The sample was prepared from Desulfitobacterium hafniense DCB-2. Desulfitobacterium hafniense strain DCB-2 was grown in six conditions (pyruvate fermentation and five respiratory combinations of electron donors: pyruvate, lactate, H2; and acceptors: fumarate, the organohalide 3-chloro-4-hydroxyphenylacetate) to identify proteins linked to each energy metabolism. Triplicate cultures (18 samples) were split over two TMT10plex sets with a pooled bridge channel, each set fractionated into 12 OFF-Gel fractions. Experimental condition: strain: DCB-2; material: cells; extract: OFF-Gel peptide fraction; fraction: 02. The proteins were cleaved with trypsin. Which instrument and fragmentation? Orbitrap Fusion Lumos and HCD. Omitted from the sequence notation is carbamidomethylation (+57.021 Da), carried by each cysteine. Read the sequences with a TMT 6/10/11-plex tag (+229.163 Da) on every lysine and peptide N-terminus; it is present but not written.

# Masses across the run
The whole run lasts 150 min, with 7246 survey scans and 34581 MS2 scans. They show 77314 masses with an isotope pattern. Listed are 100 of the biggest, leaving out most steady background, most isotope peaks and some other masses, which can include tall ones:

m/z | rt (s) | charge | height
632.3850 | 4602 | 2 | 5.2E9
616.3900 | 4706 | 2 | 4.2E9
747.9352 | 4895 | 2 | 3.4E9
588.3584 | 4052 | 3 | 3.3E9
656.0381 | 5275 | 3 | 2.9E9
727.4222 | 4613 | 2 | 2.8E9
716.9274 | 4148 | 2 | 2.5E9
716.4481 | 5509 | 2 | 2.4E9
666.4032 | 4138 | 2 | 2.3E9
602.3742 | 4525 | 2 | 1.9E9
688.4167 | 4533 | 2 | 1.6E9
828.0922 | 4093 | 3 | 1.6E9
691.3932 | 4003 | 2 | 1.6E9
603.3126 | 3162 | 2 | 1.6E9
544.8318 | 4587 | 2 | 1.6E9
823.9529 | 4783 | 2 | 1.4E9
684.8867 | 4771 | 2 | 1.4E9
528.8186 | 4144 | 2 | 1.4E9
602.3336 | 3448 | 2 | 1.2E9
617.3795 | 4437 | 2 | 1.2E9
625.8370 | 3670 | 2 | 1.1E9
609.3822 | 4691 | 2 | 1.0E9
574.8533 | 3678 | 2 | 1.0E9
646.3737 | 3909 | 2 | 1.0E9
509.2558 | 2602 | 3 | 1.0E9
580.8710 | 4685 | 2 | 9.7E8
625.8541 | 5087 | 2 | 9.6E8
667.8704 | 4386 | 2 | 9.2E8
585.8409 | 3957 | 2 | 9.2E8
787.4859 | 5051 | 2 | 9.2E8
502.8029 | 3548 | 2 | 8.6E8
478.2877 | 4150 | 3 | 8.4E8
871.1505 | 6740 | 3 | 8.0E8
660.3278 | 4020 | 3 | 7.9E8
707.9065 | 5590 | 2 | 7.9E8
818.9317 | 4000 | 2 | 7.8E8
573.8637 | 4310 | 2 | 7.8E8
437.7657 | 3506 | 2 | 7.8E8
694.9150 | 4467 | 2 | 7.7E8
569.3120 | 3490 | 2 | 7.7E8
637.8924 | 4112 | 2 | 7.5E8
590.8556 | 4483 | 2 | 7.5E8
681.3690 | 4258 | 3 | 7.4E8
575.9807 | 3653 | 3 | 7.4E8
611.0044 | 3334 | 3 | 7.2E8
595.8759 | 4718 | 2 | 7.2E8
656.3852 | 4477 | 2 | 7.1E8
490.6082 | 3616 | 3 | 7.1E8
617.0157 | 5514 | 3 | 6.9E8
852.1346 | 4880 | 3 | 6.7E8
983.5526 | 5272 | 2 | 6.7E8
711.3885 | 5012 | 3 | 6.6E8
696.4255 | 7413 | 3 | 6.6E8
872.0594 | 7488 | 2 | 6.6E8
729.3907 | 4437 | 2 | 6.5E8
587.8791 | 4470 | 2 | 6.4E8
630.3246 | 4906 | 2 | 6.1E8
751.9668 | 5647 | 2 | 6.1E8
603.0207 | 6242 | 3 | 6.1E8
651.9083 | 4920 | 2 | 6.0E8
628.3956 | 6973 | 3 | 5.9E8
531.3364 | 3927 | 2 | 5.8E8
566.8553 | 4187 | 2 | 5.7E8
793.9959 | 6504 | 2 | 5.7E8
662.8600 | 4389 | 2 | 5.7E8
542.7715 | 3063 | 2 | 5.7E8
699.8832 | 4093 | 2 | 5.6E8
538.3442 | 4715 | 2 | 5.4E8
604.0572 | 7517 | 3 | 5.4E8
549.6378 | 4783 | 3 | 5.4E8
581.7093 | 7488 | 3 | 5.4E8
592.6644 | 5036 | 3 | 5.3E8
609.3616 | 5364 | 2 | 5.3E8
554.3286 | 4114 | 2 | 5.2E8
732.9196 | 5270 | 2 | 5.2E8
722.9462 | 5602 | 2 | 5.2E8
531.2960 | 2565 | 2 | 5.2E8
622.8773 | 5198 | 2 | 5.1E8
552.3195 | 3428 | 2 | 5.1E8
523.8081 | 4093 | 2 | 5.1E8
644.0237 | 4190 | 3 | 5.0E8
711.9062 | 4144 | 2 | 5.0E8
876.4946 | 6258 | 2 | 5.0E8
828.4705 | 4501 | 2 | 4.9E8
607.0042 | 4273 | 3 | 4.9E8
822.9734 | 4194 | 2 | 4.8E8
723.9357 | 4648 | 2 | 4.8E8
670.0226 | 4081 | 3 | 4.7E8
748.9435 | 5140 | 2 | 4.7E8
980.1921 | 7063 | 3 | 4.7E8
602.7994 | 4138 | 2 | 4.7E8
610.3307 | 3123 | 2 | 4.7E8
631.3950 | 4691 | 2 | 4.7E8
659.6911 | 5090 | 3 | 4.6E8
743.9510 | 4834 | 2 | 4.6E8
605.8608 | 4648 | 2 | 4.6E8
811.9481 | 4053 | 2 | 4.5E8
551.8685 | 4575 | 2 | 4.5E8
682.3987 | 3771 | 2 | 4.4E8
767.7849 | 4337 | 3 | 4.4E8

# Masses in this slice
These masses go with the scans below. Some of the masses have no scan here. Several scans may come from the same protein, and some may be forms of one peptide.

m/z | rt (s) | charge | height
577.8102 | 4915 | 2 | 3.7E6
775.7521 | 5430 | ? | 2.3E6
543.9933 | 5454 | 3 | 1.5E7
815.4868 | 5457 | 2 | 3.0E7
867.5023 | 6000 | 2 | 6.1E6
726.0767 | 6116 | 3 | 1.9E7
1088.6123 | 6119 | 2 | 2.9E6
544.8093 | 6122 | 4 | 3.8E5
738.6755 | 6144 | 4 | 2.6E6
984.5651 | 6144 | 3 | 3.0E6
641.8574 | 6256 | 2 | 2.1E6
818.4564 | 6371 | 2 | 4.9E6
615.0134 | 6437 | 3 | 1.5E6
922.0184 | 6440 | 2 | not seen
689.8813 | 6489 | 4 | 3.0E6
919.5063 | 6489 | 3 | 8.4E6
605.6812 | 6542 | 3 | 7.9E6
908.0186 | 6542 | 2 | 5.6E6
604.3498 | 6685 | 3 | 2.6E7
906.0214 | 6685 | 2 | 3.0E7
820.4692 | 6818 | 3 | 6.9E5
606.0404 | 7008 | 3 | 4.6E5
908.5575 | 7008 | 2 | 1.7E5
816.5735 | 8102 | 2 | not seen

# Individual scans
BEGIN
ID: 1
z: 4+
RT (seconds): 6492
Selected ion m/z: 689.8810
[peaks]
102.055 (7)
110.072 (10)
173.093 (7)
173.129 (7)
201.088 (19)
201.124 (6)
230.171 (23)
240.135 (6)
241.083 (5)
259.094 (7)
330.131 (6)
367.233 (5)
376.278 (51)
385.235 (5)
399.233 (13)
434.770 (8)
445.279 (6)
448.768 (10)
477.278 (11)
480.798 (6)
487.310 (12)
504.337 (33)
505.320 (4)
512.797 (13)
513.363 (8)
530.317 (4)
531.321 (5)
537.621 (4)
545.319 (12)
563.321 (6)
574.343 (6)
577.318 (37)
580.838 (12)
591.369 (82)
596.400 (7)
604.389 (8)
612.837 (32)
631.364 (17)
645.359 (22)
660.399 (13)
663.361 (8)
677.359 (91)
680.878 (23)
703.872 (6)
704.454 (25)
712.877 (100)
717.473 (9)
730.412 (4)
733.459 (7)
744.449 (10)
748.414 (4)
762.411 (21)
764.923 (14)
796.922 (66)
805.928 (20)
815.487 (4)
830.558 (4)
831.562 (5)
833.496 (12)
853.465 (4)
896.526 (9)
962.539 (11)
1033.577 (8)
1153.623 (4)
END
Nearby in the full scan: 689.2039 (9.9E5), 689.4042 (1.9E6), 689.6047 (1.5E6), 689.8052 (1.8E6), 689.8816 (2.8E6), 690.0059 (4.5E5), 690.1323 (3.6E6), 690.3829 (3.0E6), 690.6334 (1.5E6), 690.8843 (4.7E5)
Leading candidate: IAVM(ox)HVGAEAEAVSIAEELSQK
Probability correct: 99%
Peak identities:
* 376.28 = y1 +K
* 504.34 = y2 +Q
* 591.37 = y3 +S
* 704.45 = y4 +L
* 833.50 = y5 +E
* 962.54 = y6 +E
* 1033.58 = y7 +A
* 513.36 = b3 +IAV
* 660.40 = b4 +M(ox)
* 399.23 = b5(2+) +H
* 896.53 = b6 +V
* 448.77 = b6(2+)
* 477.28 = b7(2+) +G
* 512.80 = b8(2+) +A
* 1153.62 = b9 +E
* 577.32 = b9(2+)
* 612.84 = b10(2+) +A
* 677.36 = b11(2+) +E
* 712.88 = b12(2+) +A
* 762.41 = b13(2+) +V
* 805.93 = b14(2+) +S
* 487.31 = y2-17
* 574.34 = y3-17
* 815.49 = y5-18
* 596.40 = b4-64
* 733.46 = b5-64
* 703.87 = b12-18(2+)
* 796.92 = b14-18(2+)
* 853.47 = b15-18(2+)
* 173.09 = internal AE-28
* 173.13 = internal SI-28
* 201.09 = internal AE
* 201.12 = internal SI
* 241.08 = internal EE-18
* 259.09 = internal EE
* 330.13 = internal EAE
* 102.06 = immonium E
* 110.07 = immonium H
* 230.17 = tag ion

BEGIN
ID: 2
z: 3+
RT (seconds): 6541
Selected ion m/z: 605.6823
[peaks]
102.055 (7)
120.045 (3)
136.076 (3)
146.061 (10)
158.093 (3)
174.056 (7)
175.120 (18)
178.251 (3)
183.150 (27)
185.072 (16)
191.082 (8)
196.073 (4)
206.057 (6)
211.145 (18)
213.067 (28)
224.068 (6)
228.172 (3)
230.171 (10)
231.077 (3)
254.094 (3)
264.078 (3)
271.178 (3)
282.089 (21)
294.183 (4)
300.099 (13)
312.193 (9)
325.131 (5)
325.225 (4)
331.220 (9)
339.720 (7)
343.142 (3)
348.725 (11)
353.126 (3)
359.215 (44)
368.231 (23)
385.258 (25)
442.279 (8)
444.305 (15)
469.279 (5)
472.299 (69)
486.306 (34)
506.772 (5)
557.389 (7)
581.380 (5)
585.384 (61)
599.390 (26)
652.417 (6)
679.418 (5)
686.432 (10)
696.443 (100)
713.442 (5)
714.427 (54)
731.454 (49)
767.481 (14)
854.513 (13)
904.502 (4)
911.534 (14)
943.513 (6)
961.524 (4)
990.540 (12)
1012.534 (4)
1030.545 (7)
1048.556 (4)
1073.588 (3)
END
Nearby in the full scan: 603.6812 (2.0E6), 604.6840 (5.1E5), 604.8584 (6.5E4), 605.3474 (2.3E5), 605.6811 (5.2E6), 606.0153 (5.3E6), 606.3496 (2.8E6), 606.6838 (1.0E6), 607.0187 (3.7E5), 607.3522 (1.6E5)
Leading candidate: EILEW(kyn)GSAPLTPLR
Probability correct: 90%
Peak identities:
* 175.12 = y1 +R
* 385.26 = y3 +PL
* 486.31 = y4 +T
* 599.39 = y5 +L
* 696.44 = y6 +P
* 348.73 = y6(2+)
* 767.48 = y7 +A
* 854.51 = y8 +S
* 911.53 = y9 +G
* 359.22 = b1 +E
* 472.30 = b2 +I
* 585.38 = b3 +L
* 714.43 = b4 +E
* 904.50 = b5 +W(kyn)
* 961.52 = b6 +G
* 1048.56 = b7 +S
* 158.09 = y1-17
* 271.18 = y2-17
* 368.23 = y3-17
* 469.28 = y4-17
* 581.38 = y5-18
* 679.42 = y6-17
* 339.72 = y6-18(2+)
* 943.51 = b6-18
* 1030.55 = b7-18
* 331.22 = a1
* 444.31 = a2
* 557.39 = a3
* 686.43 = a4
* 183.15 = internal PL-28
* 211.15 = internal PL
* 294.18 = internal PLT-18
* 312.19 = internal PLT
* 102.06 = immonium E
* 230.17 = tag ion

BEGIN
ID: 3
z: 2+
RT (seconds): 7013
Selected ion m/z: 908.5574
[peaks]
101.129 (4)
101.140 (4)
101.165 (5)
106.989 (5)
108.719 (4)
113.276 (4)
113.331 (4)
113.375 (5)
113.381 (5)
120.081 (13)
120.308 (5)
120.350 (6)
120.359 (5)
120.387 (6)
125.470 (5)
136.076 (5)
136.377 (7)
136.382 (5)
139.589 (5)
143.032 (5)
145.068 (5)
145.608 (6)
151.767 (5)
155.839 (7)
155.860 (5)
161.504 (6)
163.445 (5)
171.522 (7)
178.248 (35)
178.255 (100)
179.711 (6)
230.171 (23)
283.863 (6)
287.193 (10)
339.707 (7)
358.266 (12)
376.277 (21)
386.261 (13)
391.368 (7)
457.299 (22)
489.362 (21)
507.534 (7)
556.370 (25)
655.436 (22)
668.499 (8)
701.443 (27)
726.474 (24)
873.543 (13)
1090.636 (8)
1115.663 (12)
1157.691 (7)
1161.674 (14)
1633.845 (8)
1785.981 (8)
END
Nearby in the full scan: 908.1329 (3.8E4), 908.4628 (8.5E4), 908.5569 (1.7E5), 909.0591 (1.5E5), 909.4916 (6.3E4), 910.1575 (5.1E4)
Leading candidate: GVAVVAFLEPDIK
Probability correct: 99%
Peak identities:
* 376.28 = y1 +K
* 489.36 = y2 +I
* 701.44 = y4 +PD
* 1090.64 = y7 +FLE
* 1161.67 = y8 +A
* 287.19 = b1 +G
* 386.26 = b2 +V
* 457.30 = b3 +A
* 556.37 = b4 +V
* 655.44 = b5 +V
* 726.47 = b6 +A
* 873.54 = b7 +F
* 1115.66 = b9 +LE
* 358.27 = a2
* 120.08 = immonium F
* 230.17 = tag ion

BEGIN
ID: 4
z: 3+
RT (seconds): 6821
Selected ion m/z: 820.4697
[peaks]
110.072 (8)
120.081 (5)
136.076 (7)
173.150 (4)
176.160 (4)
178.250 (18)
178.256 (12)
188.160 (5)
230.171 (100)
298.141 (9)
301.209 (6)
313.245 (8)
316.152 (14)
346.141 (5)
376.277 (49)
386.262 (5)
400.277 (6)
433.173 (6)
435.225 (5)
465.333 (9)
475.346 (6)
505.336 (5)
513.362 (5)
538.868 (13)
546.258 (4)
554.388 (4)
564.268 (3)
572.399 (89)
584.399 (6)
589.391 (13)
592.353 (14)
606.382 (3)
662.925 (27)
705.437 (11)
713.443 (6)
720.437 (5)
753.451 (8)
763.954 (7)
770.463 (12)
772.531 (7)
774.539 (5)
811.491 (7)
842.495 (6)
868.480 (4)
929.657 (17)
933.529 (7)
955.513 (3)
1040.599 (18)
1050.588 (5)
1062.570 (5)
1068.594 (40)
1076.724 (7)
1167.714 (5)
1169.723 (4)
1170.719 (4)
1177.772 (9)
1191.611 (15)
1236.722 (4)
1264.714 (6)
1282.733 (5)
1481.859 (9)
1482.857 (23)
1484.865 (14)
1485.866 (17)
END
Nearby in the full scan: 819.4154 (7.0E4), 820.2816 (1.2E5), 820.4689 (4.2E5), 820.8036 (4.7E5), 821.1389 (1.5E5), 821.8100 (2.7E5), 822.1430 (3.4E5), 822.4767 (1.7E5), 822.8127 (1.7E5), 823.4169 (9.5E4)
Leading candidate: AVLAEGYEEIISIHLSEK
Probability correct: 99%
Peak identities:
* 376.28 = y1 +K
* 592.35 = y3 +SE
* 705.44 = y4 +L
* 842.50 = y5 +H
* 301.21 = b1 +A
* 400.28 = b2 +V
* 513.36 = b3 +L
* 584.40 = b4 +A
* 713.44 = b5 +E
* 770.46 = b6 +G
* 933.53 = b7 +Y
* 1062.57 = b8 +E
* 1191.61 = b9 +E
* 110.07 = immonium H
* 136.08 = immonium Y
* 230.17 = tag ion

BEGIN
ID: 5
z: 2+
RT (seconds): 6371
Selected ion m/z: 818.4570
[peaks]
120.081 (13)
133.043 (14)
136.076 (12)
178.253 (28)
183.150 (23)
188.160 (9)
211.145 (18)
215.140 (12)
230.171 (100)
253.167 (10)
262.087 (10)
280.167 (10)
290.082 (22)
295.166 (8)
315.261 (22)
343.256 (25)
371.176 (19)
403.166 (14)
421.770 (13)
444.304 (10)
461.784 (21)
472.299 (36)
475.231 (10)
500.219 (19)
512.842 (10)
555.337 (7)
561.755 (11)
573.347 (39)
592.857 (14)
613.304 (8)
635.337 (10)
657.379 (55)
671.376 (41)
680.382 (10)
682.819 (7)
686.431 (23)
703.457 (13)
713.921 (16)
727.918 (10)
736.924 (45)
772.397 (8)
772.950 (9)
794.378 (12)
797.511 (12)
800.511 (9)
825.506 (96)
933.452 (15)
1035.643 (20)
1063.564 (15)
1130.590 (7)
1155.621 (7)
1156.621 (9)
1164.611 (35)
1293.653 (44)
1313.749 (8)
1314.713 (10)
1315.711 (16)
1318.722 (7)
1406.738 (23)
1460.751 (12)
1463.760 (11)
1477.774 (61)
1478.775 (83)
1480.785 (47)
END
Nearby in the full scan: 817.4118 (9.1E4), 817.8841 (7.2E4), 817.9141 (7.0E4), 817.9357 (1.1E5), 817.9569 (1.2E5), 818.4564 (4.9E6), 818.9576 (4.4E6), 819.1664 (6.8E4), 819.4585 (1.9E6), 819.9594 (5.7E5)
Leading candidate: LETLRPLCELY
Probability correct: 99%
Peak identities:
* 295.17 = y2 +LY
* 794.38 = y6
* 1063.56 = y8 +LR
* 1164.61 = y9 +T
* 1293.65 = y10 +E
* 343.26 = b1 +L
* 472.30 = b2 +E
* 573.35 = b3 +T
* 686.43 = b4 +L
* 421.77 = b5(2+) +R
* 671.38 = b9(2+)
* 727.92 = b10(2+) +L
* 933.45 = y7-17
* 555.34 = b3-18
* 825.51 = b5-17
* 461.78 = b6-17(2+)
* 1035.64 = b7-17
* 315.26 = a1
* 444.30 = a2
* 371.18 = internal PLC
* 403.17 = internal LCE
* 500.22 = internal PLCE
* 613.30 = internal PLCEL
* 133.04 = immonium C(cam)
* 136.08 = immonium Y
* 230.17 = tag ion

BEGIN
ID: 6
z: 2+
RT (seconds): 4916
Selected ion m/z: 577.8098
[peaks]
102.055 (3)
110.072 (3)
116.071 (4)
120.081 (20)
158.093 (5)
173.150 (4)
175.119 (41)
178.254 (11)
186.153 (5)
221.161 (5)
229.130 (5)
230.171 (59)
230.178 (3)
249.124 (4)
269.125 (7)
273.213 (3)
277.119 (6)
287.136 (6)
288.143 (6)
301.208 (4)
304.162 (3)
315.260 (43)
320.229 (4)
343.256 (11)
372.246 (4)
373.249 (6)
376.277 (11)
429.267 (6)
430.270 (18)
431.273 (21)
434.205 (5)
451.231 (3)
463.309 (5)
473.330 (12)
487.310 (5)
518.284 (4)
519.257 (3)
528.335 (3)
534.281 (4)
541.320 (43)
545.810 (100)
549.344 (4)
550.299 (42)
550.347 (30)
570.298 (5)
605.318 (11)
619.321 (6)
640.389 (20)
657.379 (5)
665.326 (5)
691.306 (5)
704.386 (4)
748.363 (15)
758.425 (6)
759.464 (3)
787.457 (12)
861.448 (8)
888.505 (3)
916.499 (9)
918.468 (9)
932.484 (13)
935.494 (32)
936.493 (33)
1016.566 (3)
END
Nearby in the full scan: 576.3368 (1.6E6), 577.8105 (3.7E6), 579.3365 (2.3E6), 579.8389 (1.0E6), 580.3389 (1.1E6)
Leading candidate: IM(ox)DVFER
Probability correct: 99%
Peak identities:
* 175.12 = y1 +R
* 304.16 = y2 +E
* 451.23 = y3 +F
* 550.30 = y4 +V
* 665.33 = y5 +D
* 343.26 = b1 +I
* 605.32 = b3 +M(ox)D
* 704.39 = b4 +V
* 158.09 = y1-17
* 287.14 = y2-17
* 434.21 = y3-17
* 748.36 = y6-64
* 541.32 = b3-64
* 640.39 = b4-64
* 787.46 = b5-64
* 916.50 = b6-64
* 315.26 = a1
* 545.81 = parent-64(2+)
* 102.06 = immonium E
* 120.08 = immonium F
* 230.17 = tag ion

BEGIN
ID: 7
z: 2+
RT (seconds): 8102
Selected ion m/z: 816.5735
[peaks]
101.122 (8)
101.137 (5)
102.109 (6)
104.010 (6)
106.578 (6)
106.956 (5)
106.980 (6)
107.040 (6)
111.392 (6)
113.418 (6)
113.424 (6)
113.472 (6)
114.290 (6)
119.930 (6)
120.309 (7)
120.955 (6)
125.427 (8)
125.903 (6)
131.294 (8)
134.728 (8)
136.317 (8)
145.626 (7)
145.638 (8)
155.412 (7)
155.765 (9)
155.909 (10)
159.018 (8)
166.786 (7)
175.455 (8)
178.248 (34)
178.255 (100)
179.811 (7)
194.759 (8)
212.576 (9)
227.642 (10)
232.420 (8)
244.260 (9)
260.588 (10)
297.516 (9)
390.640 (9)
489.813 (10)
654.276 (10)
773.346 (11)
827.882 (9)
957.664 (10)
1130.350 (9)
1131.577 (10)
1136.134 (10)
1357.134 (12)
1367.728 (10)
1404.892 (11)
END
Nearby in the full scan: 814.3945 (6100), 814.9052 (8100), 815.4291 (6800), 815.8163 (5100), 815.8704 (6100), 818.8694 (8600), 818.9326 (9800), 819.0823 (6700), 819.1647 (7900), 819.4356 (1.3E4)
Leading candidate: unassigned

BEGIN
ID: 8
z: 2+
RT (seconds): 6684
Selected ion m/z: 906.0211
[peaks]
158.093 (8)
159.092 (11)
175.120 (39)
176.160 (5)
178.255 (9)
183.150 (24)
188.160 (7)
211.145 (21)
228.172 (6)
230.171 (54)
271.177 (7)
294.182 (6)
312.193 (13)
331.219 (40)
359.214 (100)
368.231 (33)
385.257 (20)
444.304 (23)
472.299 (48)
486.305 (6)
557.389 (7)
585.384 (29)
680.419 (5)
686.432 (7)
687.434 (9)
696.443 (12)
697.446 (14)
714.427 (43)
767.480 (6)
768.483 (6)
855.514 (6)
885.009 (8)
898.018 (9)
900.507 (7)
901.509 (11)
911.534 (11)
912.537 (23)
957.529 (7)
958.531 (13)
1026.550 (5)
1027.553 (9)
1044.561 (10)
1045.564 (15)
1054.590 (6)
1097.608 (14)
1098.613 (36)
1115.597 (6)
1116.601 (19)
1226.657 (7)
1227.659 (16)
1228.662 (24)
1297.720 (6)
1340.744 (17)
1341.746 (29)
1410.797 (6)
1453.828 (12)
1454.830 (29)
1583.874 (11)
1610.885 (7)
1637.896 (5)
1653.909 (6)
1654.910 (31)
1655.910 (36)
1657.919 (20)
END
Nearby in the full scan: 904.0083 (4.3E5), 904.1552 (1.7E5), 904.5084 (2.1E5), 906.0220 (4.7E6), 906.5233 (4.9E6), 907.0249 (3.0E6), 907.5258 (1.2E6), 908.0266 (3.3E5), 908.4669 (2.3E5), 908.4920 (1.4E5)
Against scan 2, this peptide measures about 4.00 Da lighter. Recurring here: that scan's b3, b4, y1, y3, y4, y6, y7 and y9. Shifted by that mass: that scan's b5 to 900.51, b6 to 957.53, b7 to 1044.56.
Leading candidate: EILEWGSAPLTPLR
Probability correct: 99%
Peak identities:
* 175.12 = y1 +R
* 385.26 = y3 +PL
* 486.31 = y4 +T
* 696.44 = y6 +PL
* 767.48 = y7 +A
* 911.53 = y9 +GS
* 1097.61 = y10 +W
* 1226.66 = y11 +E
* 359.21 = b1 +E
* 472.30 = b2 +I
* 585.38 = b3 +L
* 714.43 = b4 +E
* 900.51 = b5 +W
* 957.53 = b6 +G
* 1044.56 = b7 +S
* 1115.60 = b8 +A
* 158.09 = y1-17
* 271.18 = y2-17
* 368.23 = y3-17
* 1026.55 = b7-18
* 331.22 = a1
* 444.30 = a2
* 557.39 = a3
* 686.43 = a4
* 183.15 = internal PL-28
* 211.15 = internal PL
* 294.18 = internal PLT-18
* 312.19 = internal PLT
* 159.09 = immonium W
* 230.17 = tag ion

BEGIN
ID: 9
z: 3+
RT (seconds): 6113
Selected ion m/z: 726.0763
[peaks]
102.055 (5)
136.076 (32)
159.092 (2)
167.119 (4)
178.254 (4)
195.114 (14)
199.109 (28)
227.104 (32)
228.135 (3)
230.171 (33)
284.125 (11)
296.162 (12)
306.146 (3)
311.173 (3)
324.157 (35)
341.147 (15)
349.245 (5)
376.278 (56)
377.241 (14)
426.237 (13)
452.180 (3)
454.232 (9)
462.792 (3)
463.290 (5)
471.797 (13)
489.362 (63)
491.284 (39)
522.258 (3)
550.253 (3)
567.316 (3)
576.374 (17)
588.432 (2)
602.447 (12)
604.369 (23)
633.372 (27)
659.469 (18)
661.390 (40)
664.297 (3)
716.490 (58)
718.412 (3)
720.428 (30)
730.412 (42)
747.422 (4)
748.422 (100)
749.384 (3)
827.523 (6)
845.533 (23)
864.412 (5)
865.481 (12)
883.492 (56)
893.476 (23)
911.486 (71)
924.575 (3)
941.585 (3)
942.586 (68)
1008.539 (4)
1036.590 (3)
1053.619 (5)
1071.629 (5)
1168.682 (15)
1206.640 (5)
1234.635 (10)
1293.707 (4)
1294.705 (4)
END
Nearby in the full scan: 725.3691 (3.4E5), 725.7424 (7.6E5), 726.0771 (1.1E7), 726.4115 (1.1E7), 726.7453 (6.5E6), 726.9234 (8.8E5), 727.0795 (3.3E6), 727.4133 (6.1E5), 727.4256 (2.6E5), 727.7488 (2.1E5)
Leading candidate: FNIGSYPPEPEGGIIK
Probability correct: 99%
Peak identities:
* 376.28 = y1 +K
* 489.36 = y2 +I
* 602.45 = y3 +I
* 659.47 = y4 +G
* 716.49 = y5 +G
* 845.53 = y6 +E
* 942.59 = y7 +P
* 471.80 = y7(2+)
* 1071.63 = y8 +E
* 1168.68 = y9 +P
* 633.37 = y10(2+) +P
* 377.24 = b1 +F
* 491.28 = b2 +N
* 604.37 = b3 +I
* 661.39 = b4 +G
* 748.42 = b5 +S
* 911.49 = b6 +Y
* 1008.54 = b7 +P
* 1234.64 = b9 +PE
* 827.52 = y6-18
* 924.58 = y7-18
* 462.79 = y7-18(2+)
* 1053.62 = y8-18
* 730.41 = b5-18
* 893.48 = b6-18
* 349.25 = a1
* 463.29 = a2
* 576.37 = a3
* 720.43 = a5
* 883.49 = a6
* 1206.64 = a9
* 167.12 = internal PP-28
* 195.11 = internal PP
* 199.11 = internal PE-28
* 227.10 = internal PE
* 228.14 = internal NI
* 284.13 = internal PEG
* 306.15 = internal PPE-18
* 324.16 = internal PPE
* 341.15 = internal PEGG
* 454.23 = internal PEGGI
* 550.25 = internal PPEPE
* 567.32 = internal PEGGII
* 102.06 = immonium E
* 136.08 = immonium Y
* 230.17 = tag ion
Probably co-isolated: WFGEDIVK [z=2] - y3 588.43, b4 749.38, b5 864.41, y7 1036.59

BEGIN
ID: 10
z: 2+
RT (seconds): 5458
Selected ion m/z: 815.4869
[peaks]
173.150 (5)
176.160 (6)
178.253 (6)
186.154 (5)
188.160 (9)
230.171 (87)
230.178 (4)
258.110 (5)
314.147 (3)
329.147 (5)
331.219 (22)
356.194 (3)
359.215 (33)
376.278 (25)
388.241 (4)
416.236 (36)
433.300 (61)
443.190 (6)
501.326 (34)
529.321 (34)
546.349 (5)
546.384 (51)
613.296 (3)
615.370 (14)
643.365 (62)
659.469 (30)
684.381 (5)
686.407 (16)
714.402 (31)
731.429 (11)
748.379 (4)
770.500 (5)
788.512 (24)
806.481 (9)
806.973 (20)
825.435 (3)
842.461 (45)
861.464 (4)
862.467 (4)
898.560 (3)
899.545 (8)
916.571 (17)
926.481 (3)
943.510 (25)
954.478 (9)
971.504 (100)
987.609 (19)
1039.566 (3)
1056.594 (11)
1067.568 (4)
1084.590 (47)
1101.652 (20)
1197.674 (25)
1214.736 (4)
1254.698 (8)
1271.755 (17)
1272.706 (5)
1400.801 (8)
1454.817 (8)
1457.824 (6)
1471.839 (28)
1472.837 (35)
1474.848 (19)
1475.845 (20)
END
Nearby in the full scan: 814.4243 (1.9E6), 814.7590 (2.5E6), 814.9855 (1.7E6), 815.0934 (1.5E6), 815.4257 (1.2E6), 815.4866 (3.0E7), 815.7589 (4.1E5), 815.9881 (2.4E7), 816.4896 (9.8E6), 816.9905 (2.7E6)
Leading candidate: EGLNAQEILGK
Probability correct: 99%
Peak identities:
* 376.28 = y1 +K
* 433.30 = y2 +G
* 546.38 = y3 +L
* 659.47 = y4 +I
* 788.51 = y5 +E
* 916.57 = y6 +Q
* 987.61 = y7 +A
* 1101.65 = y8 +N
* 1214.74 = y9 +L
* 1271.76 = y10 +G
* 359.22 = b1 +E
* 416.24 = b2 +G
* 529.32 = b3 +L
* 643.37 = b4 +N
* 714.40 = b5 +A
* 842.46 = b6 +Q
* 971.50 = b7 +E
* 1084.59 = b8 +I
* 1197.67 = b9 +L
* 1254.70 = b10 +G
* 770.50 = y5-18
* 898.56 = y6-18
* 899.55 = y6-17
* 825.44 = b6-17
* 954.48 = b7-17
* 1067.57 = b8-17
* 331.22 = a1
* 388.24 = a2
* 501.33 = a3
* 615.37 = a4
* 686.41 = a5
* 943.51 = a7
* 1056.59 = a8
* 806.48 = parent-18(2+)
* 806.97 = parent-17(2+)
* 258.11 = internal QE
* 314.15 = internal NAQ
* 329.15 = internal AQE
* 356.19 = internal GLNA
* 443.19 = internal NAQE
* 230.17 = tag ion

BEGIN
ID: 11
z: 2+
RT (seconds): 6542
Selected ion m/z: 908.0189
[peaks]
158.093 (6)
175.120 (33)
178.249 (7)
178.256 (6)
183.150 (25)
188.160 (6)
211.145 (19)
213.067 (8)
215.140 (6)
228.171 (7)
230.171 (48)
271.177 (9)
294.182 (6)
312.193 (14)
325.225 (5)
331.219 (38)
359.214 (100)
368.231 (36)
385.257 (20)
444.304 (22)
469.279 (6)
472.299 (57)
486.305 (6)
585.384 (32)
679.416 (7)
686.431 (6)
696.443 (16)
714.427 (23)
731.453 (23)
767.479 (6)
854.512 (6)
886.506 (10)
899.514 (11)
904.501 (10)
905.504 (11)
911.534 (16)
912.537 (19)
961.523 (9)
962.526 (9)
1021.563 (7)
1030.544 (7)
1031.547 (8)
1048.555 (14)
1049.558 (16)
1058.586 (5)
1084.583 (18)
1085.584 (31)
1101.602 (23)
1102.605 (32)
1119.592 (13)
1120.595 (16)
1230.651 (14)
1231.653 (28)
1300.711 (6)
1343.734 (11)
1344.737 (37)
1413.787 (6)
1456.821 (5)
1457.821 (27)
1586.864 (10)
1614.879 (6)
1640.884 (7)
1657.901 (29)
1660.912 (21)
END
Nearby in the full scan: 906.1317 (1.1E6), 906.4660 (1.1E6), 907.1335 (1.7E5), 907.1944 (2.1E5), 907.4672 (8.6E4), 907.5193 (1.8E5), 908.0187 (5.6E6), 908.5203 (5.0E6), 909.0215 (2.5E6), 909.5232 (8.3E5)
Same neutral mass as scan 2, in a different charge state and at about the same time. Shared peaks include that scan's b7, y1, y3, y4, y6, y7, y8 and y9.
Leading candidate: EILEW(kyn)GSAPLTPLR
Probability correct: 90%
Peak identities:
* 175.12 = y1 +R
* 385.26 = y3 +PL
* 486.31 = y4 +T
* 696.44 = y6 +PL
* 767.48 = y7 +A
* 854.51 = y8 +S
* 911.53 = y9 +G
* 1101.60 = y10 +W(kyn)
* 1230.65 = y11 +E
* 1343.73 = y12 +L
* 1456.82 = y13 +I
* 359.21 = b1 +E
* 472.30 = b2 +I
* 585.38 = b3 +L
* 714.43 = b4 +E
* 904.50 = b5 +W(kyn)
* 961.52 = b6 +G
* 1048.56 = b7 +S
* 1119.59 = b8 +A
* 158.09 = y1-17
* 271.18 = y2-17
* 368.23 = y3-17
* 469.28 = y4-17
* 679.42 = y6-17
* 1084.58 = y10-17
* 1030.54 = b7-18
* 331.22 = a1
* 444.30 = a2
* 686.43 = a4
* 183.15 = internal PL-28
* 211.15 = internal PL
* 215.14 = internal LT
* 294.18 = internal PLT-18
* 312.19 = internal PLT
* 230.17 = tag ion
* 905.50 = b5 iso1
* 962.53 = b6 iso1
* 1031.55 = b7-18 iso1
* 1049.56 = b7 iso1
* 1120.60 = b8 iso1

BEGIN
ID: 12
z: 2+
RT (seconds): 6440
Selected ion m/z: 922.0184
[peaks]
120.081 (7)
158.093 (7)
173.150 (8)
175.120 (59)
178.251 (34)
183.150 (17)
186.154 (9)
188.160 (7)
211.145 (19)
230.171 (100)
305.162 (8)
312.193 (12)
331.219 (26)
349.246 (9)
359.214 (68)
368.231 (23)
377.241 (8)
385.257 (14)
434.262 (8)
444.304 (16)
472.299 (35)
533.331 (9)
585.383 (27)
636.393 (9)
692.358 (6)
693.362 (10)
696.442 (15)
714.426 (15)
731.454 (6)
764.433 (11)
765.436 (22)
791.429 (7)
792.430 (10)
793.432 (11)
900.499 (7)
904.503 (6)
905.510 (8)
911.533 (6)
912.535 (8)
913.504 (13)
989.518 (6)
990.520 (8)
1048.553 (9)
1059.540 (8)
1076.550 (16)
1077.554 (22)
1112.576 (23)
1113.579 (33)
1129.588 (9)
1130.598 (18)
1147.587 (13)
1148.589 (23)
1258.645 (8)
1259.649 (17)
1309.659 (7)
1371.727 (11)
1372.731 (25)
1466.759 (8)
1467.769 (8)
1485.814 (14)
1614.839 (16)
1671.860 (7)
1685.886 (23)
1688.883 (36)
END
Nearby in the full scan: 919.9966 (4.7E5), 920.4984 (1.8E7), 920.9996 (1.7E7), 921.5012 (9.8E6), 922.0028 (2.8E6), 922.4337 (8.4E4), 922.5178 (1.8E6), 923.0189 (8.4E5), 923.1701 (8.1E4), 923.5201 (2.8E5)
Compared with scan 8, the neutral mass is about 31.99 Da heavier. Recurring here: scan 8's b1, b2, b3, b4, y1, y3, y6 and y9. Moved by the same mass: scan 8's b6 to 989.52, b7 to 1076.55, b8 to 1147.59, y11 to 1258.65.
Leading candidate: EILEW(diox)GSAPLTPLR
Probability correct: 90%
Peak identities:
* 175.12 = y1 +R
* 385.26 = y3 +PL
* 696.44 = y6 +PLT
* 911.53 = y9 +GSA
* 1258.65 = y11 +EW(diox)
* 1371.73 = y12 +L
* 359.21 = b1 +E
* 472.30 = b2 +I
* 585.38 = b3 +L
* 714.43 = b4 +E
* 989.52 = b6 +W(diox)G
* 1076.55 = b7 +S
* 1147.59 = b8 +A
* 158.09 = y1-17
* 368.23 = y3-17
* 1112.58 = y10-17
* 331.22 = a1
* 444.30 = a2
* 1048.55 = a7
* 913.50 = parent-17(2+)
* 312.19 = internal PLT
* 230.17 = tag ion

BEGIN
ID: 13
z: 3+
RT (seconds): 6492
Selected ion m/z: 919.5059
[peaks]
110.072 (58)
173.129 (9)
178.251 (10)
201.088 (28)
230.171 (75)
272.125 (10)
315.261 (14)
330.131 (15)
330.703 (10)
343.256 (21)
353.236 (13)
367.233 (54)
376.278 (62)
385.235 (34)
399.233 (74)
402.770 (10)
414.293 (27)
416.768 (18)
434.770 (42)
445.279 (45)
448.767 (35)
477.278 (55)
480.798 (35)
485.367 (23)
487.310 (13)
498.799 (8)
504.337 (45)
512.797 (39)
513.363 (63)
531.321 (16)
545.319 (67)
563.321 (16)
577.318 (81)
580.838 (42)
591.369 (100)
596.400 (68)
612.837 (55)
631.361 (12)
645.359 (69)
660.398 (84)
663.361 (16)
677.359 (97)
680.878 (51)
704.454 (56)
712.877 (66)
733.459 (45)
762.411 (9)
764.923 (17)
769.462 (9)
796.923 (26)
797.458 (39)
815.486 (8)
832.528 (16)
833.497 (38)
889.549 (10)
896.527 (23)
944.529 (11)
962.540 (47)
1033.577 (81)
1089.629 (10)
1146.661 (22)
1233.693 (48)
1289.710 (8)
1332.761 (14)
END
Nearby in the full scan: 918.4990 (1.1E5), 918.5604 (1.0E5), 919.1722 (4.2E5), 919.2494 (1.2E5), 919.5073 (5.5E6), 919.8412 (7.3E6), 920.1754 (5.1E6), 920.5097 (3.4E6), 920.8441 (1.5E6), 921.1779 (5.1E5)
The same neutral mass as scan 1, in a different charge state and at about the same time. The peaks in common include that scan's b13(2+), y1, y2, y3, y4, y5, y6 and y7.
Leading candidate: IAVM(ox)HVGAEAEAVSIAEELSQK
Probability correct: 99%
Peak identities:
* 376.28 = y1 +K
* 504.34 = y2 +Q
* 591.37 = y3 +S
* 704.45 = y4 +L
* 833.50 = y5 +E
* 962.54 = y6 +E
* 1033.58 = y7 +A
* 1146.66 = y8 +I
* 1233.69 = y9 +S
* 1332.76 = y10 +V
* 343.26 = b1 +I
* 414.29 = b2 +A
* 513.36 = b3 +V
* 660.40 = b4 +M(ox)
* 797.46 = b5 +H
* 399.23 = b5(2+)
* 896.53 = b6 +V
* 448.77 = b6(2+)
* 477.28 = b7(2+) +G
* 512.80 = b8(2+) +A
* 577.32 = b9(2+) +E
* 612.84 = b10(2+) +A
* 677.36 = b11(2+) +E
* 712.88 = b12(2+) +A
* 762.41 = b13(2+) +V
* 487.31 = y2-17
* 815.49 = y5-18
* 944.53 = y6-18
* 596.40 = b4-64
* 733.46 = b5-64
* 832.53 = b6-64
* 889.55 = b7-64
* 1089.63 = b9-64
* 1289.71 = b11-64
* 796.92 = b14-18(2+)
* 315.26 = a1
* 485.37 = a3
* 769.46 = a5
* 201.09 = internal AE
* 272.13 = internal AEA
* 330.13 = internal EAE
* 110.07 = immonium H
* 230.17 = tag ion

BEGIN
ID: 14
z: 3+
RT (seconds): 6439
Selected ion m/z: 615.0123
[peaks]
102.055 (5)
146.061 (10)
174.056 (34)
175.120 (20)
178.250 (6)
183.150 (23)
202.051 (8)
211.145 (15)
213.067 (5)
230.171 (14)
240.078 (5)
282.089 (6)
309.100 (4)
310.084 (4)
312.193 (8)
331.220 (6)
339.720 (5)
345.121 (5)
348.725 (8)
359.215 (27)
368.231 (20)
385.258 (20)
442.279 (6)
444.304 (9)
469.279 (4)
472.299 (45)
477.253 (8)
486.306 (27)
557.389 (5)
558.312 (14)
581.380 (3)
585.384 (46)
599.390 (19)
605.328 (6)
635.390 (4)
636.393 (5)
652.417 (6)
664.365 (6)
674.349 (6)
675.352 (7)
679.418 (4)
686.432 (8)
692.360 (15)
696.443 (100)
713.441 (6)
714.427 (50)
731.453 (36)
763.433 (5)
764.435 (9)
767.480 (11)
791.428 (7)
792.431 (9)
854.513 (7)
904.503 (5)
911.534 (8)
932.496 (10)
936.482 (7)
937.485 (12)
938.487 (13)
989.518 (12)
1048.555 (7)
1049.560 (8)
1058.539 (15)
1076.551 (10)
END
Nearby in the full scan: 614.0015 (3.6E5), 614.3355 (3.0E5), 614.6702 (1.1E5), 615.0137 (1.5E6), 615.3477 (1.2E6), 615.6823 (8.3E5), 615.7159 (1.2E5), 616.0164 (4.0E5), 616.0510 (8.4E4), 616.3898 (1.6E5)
The same neutral mass as scan 12, at another charge and at about the same time. The peaks in common include scan 12's b3, b4, b6, b7, y1, y3, y6 and y9.
Leading candidate: EILEW(diox)GSAPLTPLR
Probability correct: 90%
Peak identities:
* 175.12 = y1 +R
* 385.26 = y3 +PL
* 486.31 = y4 +T
* 599.39 = y5 +L
* 696.44 = y6 +P
* 348.73 = y6(2+)
* 767.48 = y7 +A
* 854.51 = y8 +S
* 911.53 = y9 +G
* 359.22 = b1 +E
* 472.30 = b2 +I
* 585.38 = b3 +L
* 714.43 = b4 +E
* 932.50 = b5 +W(diox)
* 989.52 = b6 +G
* 1076.55 = b7 +S
* 368.23 = y3-17
* 469.28 = y4-17
* 581.38 = y5-18
* 679.42 = y6-17
* 339.72 = y6-18(2+)
* 1058.54 = b7-18
* 331.22 = a1
* 444.30 = a2
* 557.39 = a3
* 686.43 = a4
* 904.50 = a5
* 1048.56 = a7
* 183.15 = internal PL-28
* 211.15 = internal PL
* 312.19 = internal PLT
* 102.06 = immonium E
* 230.17 = tag ion
* 1049.56 = a7 iso1

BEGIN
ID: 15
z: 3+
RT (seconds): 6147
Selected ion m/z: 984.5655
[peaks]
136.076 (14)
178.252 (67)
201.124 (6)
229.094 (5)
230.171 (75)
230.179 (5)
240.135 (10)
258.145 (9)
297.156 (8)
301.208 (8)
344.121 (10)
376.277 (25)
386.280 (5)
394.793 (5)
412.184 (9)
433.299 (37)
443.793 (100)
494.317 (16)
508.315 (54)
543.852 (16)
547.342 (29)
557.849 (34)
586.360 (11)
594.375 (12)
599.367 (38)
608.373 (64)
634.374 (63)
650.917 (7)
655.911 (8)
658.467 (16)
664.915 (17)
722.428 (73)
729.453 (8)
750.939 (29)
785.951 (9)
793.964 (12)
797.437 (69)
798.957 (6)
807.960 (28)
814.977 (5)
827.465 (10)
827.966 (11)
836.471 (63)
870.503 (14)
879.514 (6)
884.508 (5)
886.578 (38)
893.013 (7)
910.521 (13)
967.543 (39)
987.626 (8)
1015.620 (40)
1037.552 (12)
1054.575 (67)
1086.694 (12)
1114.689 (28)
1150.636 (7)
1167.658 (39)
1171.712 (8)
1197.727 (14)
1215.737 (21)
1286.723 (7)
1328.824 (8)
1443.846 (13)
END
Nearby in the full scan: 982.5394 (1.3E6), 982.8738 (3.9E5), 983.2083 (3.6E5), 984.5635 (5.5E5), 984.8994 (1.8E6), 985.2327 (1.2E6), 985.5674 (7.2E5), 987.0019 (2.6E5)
Leading candidate: AKLDEVTIDGNGIISGIYSNGK
Probability correct: 99%
Peak identities:
* 376.28 = y1 +K
* 433.30 = y2 +G
* 547.34 = y3 +N
* 634.37 = y4 +S
* 797.44 = y5 +Y
* 910.52 = y6 +I
* 967.54 = y7 +G
* 1054.58 = y8 +S
* 1167.66 = y9 +I
* 301.21 = b1 +A
* 658.47 = b2 +K
* 386.28 = b3(2+) +L
* 886.58 = b4 +D
* 443.79 = b4(2+)
* 1015.62 = b5 +E
* 508.32 = b5(2+)
* 1114.69 = b6 +V
* 557.85 = b6(2+)
* 1215.74 = b7 +T
* 608.37 = b7(2+)
* 1328.82 = b8 +I
* 664.92 = b8(2+)
* 1443.85 = b9 +D
* 722.43 = b9(2+)
* 750.94 = b10(2+) +G
* 807.96 = b11(2+) +N
* 836.47 = b12(2+) +G
* 893.01 = b13(2+) +I
* 1037.55 = y8-17
* 1150.64 = y9-17
* 1197.73 = b7-18
* 599.37 = b7-18(2+)
* 655.91 = b8-18(2+)
* 798.96 = b11-18(2+)
* 827.47 = b12-18(2+)
* 827.97 = b12-17(2+)
* 884.51 = b13-17(2+)
* 987.63 = a5
* 1086.69 = a6
* 201.12 = internal VT
* 229.09 = internal GNG
* 240.14 = internal ISG-18
* 258.15 = internal ISG
* 344.12 = internal DGNG
* 136.08 = immonium Y
* 230.17 = tag ion

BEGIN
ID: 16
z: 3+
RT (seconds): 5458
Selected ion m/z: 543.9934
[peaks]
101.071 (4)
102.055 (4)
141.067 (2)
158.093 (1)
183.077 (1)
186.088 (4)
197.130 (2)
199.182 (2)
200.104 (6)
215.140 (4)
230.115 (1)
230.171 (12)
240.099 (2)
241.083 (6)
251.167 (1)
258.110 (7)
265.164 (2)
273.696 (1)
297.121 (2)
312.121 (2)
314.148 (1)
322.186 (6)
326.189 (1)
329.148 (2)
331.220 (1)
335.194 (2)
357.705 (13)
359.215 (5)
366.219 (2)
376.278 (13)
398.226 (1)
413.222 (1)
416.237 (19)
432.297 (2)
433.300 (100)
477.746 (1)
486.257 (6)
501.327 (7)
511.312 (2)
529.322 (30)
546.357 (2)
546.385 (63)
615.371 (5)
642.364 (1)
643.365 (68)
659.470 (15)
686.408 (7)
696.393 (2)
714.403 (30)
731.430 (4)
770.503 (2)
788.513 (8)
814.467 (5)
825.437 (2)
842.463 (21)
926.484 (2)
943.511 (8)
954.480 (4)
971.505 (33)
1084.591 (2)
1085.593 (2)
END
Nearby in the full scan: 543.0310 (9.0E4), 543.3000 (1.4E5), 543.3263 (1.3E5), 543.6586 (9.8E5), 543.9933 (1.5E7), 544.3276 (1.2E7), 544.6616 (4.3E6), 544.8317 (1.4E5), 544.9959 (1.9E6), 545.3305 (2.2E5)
Same neutral mass as scan 10, in a different charge state and at about the same time. The peaks in common include that scan's b6, b7, b8, y1, y2, y3, y4 and y5.
Leading candidate: EGLNAQEILGK
Probability correct: 99%
Peak identities:
* 376.28 = y1 +K
* 433.30 = y2 +G
* 546.39 = y3 +L
* 273.70 = y3(2+)
* 659.47 = y4 +I
* 788.51 = y5 +E
* 359.22 = b1 +E
* 416.24 = b2 +G
* 529.32 = b3 +L
* 643.37 = b4 +N
* 714.40 = b5 +A
* 842.46 = b6 +Q
* 971.51 = b7 +E
* 1084.59 = b8 +I
* 770.50 = y5-18
* 398.23 = b2-18
* 511.31 = b3-18
* 696.39 = b5-18
* 825.44 = b6-17
* 954.48 = b7-17
* 331.22 = a1
* 501.33 = a3
* 615.37 = a4
* 686.41 = a5
* 814.47 = a6
* 943.51 = a7
* 158.09 = internal NA-28
* 186.09 = internal NA
* 200.10 = internal AQ
* 230.12 = internal QE-28
* 240.10 = internal QE-18
* 258.11 = internal QE
* 314.15 = internal NAQ
* 329.15 = internal AQE
* 101.07 = immonium Q
* 102.06 = immonium E
* 230.17 = tag ion
* 1085.59 = b8 iso1

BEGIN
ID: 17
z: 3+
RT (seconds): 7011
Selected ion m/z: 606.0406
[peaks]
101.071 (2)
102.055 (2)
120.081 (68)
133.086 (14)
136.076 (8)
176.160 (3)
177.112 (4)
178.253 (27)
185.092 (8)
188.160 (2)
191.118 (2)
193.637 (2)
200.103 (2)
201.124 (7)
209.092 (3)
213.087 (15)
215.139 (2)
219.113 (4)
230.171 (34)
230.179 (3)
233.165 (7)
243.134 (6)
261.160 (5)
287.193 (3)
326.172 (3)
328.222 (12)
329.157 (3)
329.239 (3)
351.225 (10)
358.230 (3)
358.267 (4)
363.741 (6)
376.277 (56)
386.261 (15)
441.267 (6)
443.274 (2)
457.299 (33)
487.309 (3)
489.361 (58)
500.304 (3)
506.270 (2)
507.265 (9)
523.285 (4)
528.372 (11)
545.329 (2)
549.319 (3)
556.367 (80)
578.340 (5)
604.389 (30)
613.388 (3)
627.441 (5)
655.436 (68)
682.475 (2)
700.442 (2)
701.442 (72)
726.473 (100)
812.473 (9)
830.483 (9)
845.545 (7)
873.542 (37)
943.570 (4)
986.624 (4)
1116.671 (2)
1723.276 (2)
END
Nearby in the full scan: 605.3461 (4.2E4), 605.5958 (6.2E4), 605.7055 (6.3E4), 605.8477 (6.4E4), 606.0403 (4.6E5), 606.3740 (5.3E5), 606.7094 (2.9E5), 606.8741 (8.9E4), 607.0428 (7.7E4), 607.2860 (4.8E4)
Same neutral mass as scan 3, in a different charge state and at about the same time. Shared peaks include scan 3's b3, b4, b5, b6, b7, y1, y2 and y4.
Leading candidate: GVAVVAFLEPDIK
Probability correct: 99%
Peak identities:
* 376.28 = y1 +K
* 489.36 = y2 +I
* 604.39 = y3 +D
* 701.44 = y4 +P
* 351.23 = y4(2+)
* 830.48 = y5 +E
* 943.57 = y6 +L
* 287.19 = b1 +G
* 386.26 = b2 +V
* 457.30 = b3 +A
* 556.37 = b4 +V
* 655.44 = b5 +V
* 726.47 = b6 +A
* 873.54 = b7 +F
* 986.62 = b8 +L
* 812.47 = y5-18
* 358.27 = a2
* 528.37 = a4
* 627.44 = a5
* 845.55 = a7
* 185.09 = internal PD-28
* 191.12 = internal AF-28
* 213.09 = internal PD
* 215.14 = internal LE-28
* 219.11 = internal AF
* 233.17 = internal FL-28
* 243.13 = internal LE
* 261.16 = internal FL
* 326.17 = internal PDI
* 102.06 = immonium E
* 120.08 = immonium F
* 230.17 = tag ion

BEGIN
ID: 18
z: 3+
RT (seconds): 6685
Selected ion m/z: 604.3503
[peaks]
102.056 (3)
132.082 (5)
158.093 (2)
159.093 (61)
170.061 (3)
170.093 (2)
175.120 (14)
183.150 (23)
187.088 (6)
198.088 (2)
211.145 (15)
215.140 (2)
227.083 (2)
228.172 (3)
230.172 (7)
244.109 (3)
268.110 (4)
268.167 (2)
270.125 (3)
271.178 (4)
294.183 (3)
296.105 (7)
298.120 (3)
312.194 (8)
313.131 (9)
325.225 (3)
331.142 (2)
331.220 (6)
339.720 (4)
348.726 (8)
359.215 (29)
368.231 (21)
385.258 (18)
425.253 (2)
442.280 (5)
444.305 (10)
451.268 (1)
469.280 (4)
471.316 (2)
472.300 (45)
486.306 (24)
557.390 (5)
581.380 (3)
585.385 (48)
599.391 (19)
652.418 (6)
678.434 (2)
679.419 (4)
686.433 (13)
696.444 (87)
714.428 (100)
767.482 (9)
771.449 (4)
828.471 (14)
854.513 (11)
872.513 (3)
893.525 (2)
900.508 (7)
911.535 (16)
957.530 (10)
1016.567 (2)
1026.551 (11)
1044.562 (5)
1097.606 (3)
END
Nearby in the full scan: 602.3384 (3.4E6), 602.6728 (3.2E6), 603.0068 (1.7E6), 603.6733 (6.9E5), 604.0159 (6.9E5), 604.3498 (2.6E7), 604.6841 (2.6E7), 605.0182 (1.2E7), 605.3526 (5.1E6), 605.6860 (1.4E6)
Same neutral mass as scan 8, in a different charge state and at about the same time. Recurring here: that scan's b6, b7, y1, y3, y4, y6, y7 and y9.
Leading candidate: EILEWGSAPLTPLR
Probability correct: 99%
Peak identities:
* 175.12 = y1 +R
* 385.26 = y3 +PL
* 486.31 = y4 +T
* 599.39 = y5 +L
* 696.44 = y6 +P
* 348.73 = y6(2+)
* 767.48 = y7 +A
* 854.51 = y8 +S
* 911.54 = y9 +G
* 359.22 = b1 +E
* 472.30 = b2 +I
* 585.39 = b3 +L
* 714.43 = b4 +E
* 900.51 = b5 +W
* 957.53 = b6 +G
* 1044.56 = b7 +S
* 158.09 = y1-17
* 271.18 = y2-17
* 368.23 = y3-17
* 469.28 = y4-17
* 581.38 = y5-18
* 678.43 = y6-18
* 679.42 = y6-17
* 339.72 = y6-18(2+)
* 893.53 = y9-18
* 1026.55 = b7-18
* 331.22 = a1
* 444.31 = a2
* 557.39 = a3
* 686.43 = a4
* 872.51 = a5
* 1016.57 = a7
* 183.15 = internal PL-28
* 211.15 = internal PL
* 215.14 = internal LT
* 244.11 = internal WG
* 294.18 = internal PLT-18
* 312.19 = internal PLT
* 313.13 = internal WGS-18
* 331.14 = internal WGS
* 102.06 = immonium E
* 159.09 = immonium W
* 230.17 = tag ion

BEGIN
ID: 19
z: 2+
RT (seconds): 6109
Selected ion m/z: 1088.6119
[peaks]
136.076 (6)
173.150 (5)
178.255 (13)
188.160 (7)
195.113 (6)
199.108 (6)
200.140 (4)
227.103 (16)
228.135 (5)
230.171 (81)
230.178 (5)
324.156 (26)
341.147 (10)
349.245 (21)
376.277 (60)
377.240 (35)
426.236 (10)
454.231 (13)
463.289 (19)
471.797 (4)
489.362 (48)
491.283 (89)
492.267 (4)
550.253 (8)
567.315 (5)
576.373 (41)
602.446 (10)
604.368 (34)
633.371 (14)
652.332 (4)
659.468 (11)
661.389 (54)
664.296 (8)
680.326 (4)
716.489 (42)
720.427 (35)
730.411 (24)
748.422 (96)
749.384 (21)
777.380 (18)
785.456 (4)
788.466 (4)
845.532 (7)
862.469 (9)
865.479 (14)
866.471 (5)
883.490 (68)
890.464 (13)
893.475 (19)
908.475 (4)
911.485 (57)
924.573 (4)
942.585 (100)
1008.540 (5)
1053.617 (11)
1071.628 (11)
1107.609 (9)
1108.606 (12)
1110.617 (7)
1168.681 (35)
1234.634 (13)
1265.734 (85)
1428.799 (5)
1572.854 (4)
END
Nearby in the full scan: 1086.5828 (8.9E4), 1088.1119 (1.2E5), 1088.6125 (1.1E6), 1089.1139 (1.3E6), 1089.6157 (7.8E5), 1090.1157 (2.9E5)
Same neutral mass as scan 9, at another charge and at about the same time. Shared peaks include scan 9's y3, y4, y5, y6, y7, y8, y9 and y10(2+).
Leading candidate: FNIGSYPPEPEGGIIK
Probability correct: 99%
Peak identities:
* 376.28 = y1 +K
* 489.36 = y2 +I
* 602.45 = y3 +I
* 659.47 = y4 +G
* 716.49 = y5 +G
* 845.53 = y6 +E
* 942.59 = y7 +P
* 1071.63 = y8 +E
* 1168.68 = y9 +P
* 1265.73 = y10 +P
* 633.37 = y10(2+)
* 1428.80 = y11 +Y
* 1572.85 = y13 +GS
* 377.24 = b1 +F
* 491.28 = b2 +N
* 604.37 = b3 +I
* 661.39 = b4 +G
* 748.42 = b5 +S
* 911.49 = b6 +Y
* 1008.54 = b7 +P
* 1234.63 = b9 +PE
* 924.57 = y7-18
* 1053.62 = y8-18
* 730.41 = b5-18
* 893.48 = b6-18
* 349.25 = a1
* 463.29 = a2
* 576.37 = a3
* 720.43 = a5
* 883.49 = a6
* 195.11 = internal PP
* 199.11 = internal PE-28
* 200.14 = internal NI-28
* 227.10 = internal PE
* 228.14 = internal NI
* 324.16 = internal PPE
* 341.15 = internal PEGG
* 454.23 = internal PEGGI
* 550.25 = internal PPEPE
* 567.32 = internal PEGGII
* 136.08 = immonium Y
* 230.17 = tag ion

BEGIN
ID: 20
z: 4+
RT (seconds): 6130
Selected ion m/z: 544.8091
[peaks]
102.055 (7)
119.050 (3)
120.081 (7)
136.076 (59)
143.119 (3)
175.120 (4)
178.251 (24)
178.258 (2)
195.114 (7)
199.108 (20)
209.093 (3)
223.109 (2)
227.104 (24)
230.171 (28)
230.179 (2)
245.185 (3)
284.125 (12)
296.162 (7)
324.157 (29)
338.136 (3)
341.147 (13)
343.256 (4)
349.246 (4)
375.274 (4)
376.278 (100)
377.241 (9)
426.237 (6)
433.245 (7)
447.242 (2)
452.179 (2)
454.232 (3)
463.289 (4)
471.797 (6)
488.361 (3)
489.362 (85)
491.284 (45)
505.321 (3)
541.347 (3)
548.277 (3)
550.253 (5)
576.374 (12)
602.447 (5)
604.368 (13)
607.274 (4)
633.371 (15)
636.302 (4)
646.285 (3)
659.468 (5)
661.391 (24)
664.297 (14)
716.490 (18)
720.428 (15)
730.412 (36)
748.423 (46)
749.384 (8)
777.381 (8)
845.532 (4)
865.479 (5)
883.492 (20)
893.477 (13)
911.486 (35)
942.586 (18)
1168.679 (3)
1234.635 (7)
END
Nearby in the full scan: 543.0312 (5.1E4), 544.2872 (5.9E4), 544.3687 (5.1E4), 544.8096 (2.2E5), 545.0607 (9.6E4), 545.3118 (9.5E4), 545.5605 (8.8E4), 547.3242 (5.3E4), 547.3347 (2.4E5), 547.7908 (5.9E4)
Same neutral mass as scan 9, at another charge and at about the same time. The peaks in common include that scan's y3, y4, y5, y6, y7, y7(2+), y9 and y10(2+).
Leading candidate: FNIGSYPPEPEGGIIK
Probability correct: 99%
Peak identities:
* 376.28 = y1 +K
* 489.36 = y2 +I
* 245.19 = y2(2+)
* 602.45 = y3 +I
* 659.47 = y4 +G
* 716.49 = y5 +G
* 845.53 = y6 +E
* 942.59 = y7 +P
* 471.80 = y7(2+)
* 1168.68 = y9 +PE
* 633.37 = y10(2+) +P
* 377.24 = b1 +F
* 491.28 = b2 +N
* 604.37 = b3 +I
* 661.39 = b4 +G
* 748.42 = b5 +S
* 911.49 = b6 +Y
* 1234.64 = b9 +PPE
* 730.41 = b5-18
* 893.48 = b6-18
* 349.25 = a1
* 463.29 = a2
* 576.37 = a3
* 720.43 = a5
* 883.49 = a6
* 195.11 = internal PP
* 199.11 = internal PE-28
* 209.09 = internal PE-18
* 227.10 = internal PE
* 284.13 = internal PEG
* 324.16 = internal PPE
* 341.15 = internal PEGG
* 454.23 = internal PEGGI
* 550.25 = internal PPEPE
* 607.27 = internal PPEPEG
* 102.06 = immonium E
* 120.08 = immonium F
* 136.08 = immonium Y
* 230.17 = tag ion

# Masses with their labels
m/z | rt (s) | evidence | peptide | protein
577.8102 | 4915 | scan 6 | IM(ox)DVFER | Stage IV sporulation protein A (B8G2P6)
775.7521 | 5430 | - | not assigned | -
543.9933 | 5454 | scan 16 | EGLNAQEILGK | DegV family protein (B8FXA6)
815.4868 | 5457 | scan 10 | EGLNAQEILGK | DegV family protein (B8FXA6)
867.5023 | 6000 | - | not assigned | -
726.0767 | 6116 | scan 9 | FNIGSYPPEPEGGIIK | Flagellar hook protein FlgE (B8FTP1)
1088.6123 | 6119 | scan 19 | FNIGSYPPEPEGGIIK | Flagellar hook protein FlgE (B8FTP1)
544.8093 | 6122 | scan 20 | FNIGSYPPEPEGGIIK | Flagellar hook protein FlgE (B8FTP1)
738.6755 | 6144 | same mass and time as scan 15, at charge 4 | AKLDEVTIDGNGIISGIYSNGK | Flagellar hook protein FlgE (B8FTP1)
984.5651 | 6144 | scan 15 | AKLDEVTIDGNGIISGIYSNGK | Flagellar hook protein FlgE (B8FTP1)
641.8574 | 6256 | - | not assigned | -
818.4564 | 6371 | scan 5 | LETLRPLCELY | DegV family protein (B8FXA6)
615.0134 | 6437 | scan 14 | EILEW(diox)GSAPLTPLR | Flagellar hook protein FlgE (B8FTP1)
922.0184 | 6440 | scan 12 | EILEW(diox)GSAPLTPLR | Flagellar hook protein FlgE (B8FTP1)
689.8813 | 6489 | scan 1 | IAVM(ox)HVGAEAEAVSIAEELSQK | DegV family protein (B8FXA6)
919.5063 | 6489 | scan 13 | IAVM(ox)HVGAEAEAVSIAEELSQK | DegV family protein (B8FXA6)
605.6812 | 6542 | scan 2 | EILEW(kyn)GSAPLTPLR | Flagellar hook protein FlgE (B8FTP1)
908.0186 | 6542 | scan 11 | EILEW(kyn)GSAPLTPLR | Flagellar hook protein FlgE (B8FTP1)
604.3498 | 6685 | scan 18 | EILEWGSAPLTPLR | Flagellar hook protein FlgE (B8FTP1)
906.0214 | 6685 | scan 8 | EILEWGSAPLTPLR | Flagellar hook protein FlgE (B8FTP1)
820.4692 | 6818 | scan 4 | AVLAEGYEEIISIHLSEK | DegV family protein (B8FXA6)
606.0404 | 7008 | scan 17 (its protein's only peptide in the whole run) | GVAVVAFLEPDIK | histidine kinase (B8G182) (rests on one peptide)
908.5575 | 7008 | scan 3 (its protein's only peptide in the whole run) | GVAVVAFLEPDIK | histidine kinase (B8G182) (rests on one peptide)
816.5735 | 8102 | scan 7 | not assigned | -

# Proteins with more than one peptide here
- Scans 1, 4, 5, 10, 13 and 16: 4 peptides of DegV family protein (Dhaf_2801, B8FXA6). These scans cover residues 75-92, 137-158 and 230-251 of its 284 residues.
- Scans 2, 8, 9, 11, 12, 14, 15, 18, 19 and 20: 3 peptides of Flagellar hook protein FlgE (Dhaf_4124, B8FTP1). These scans cover residues 146-175 and 305-326 of its 426 residues.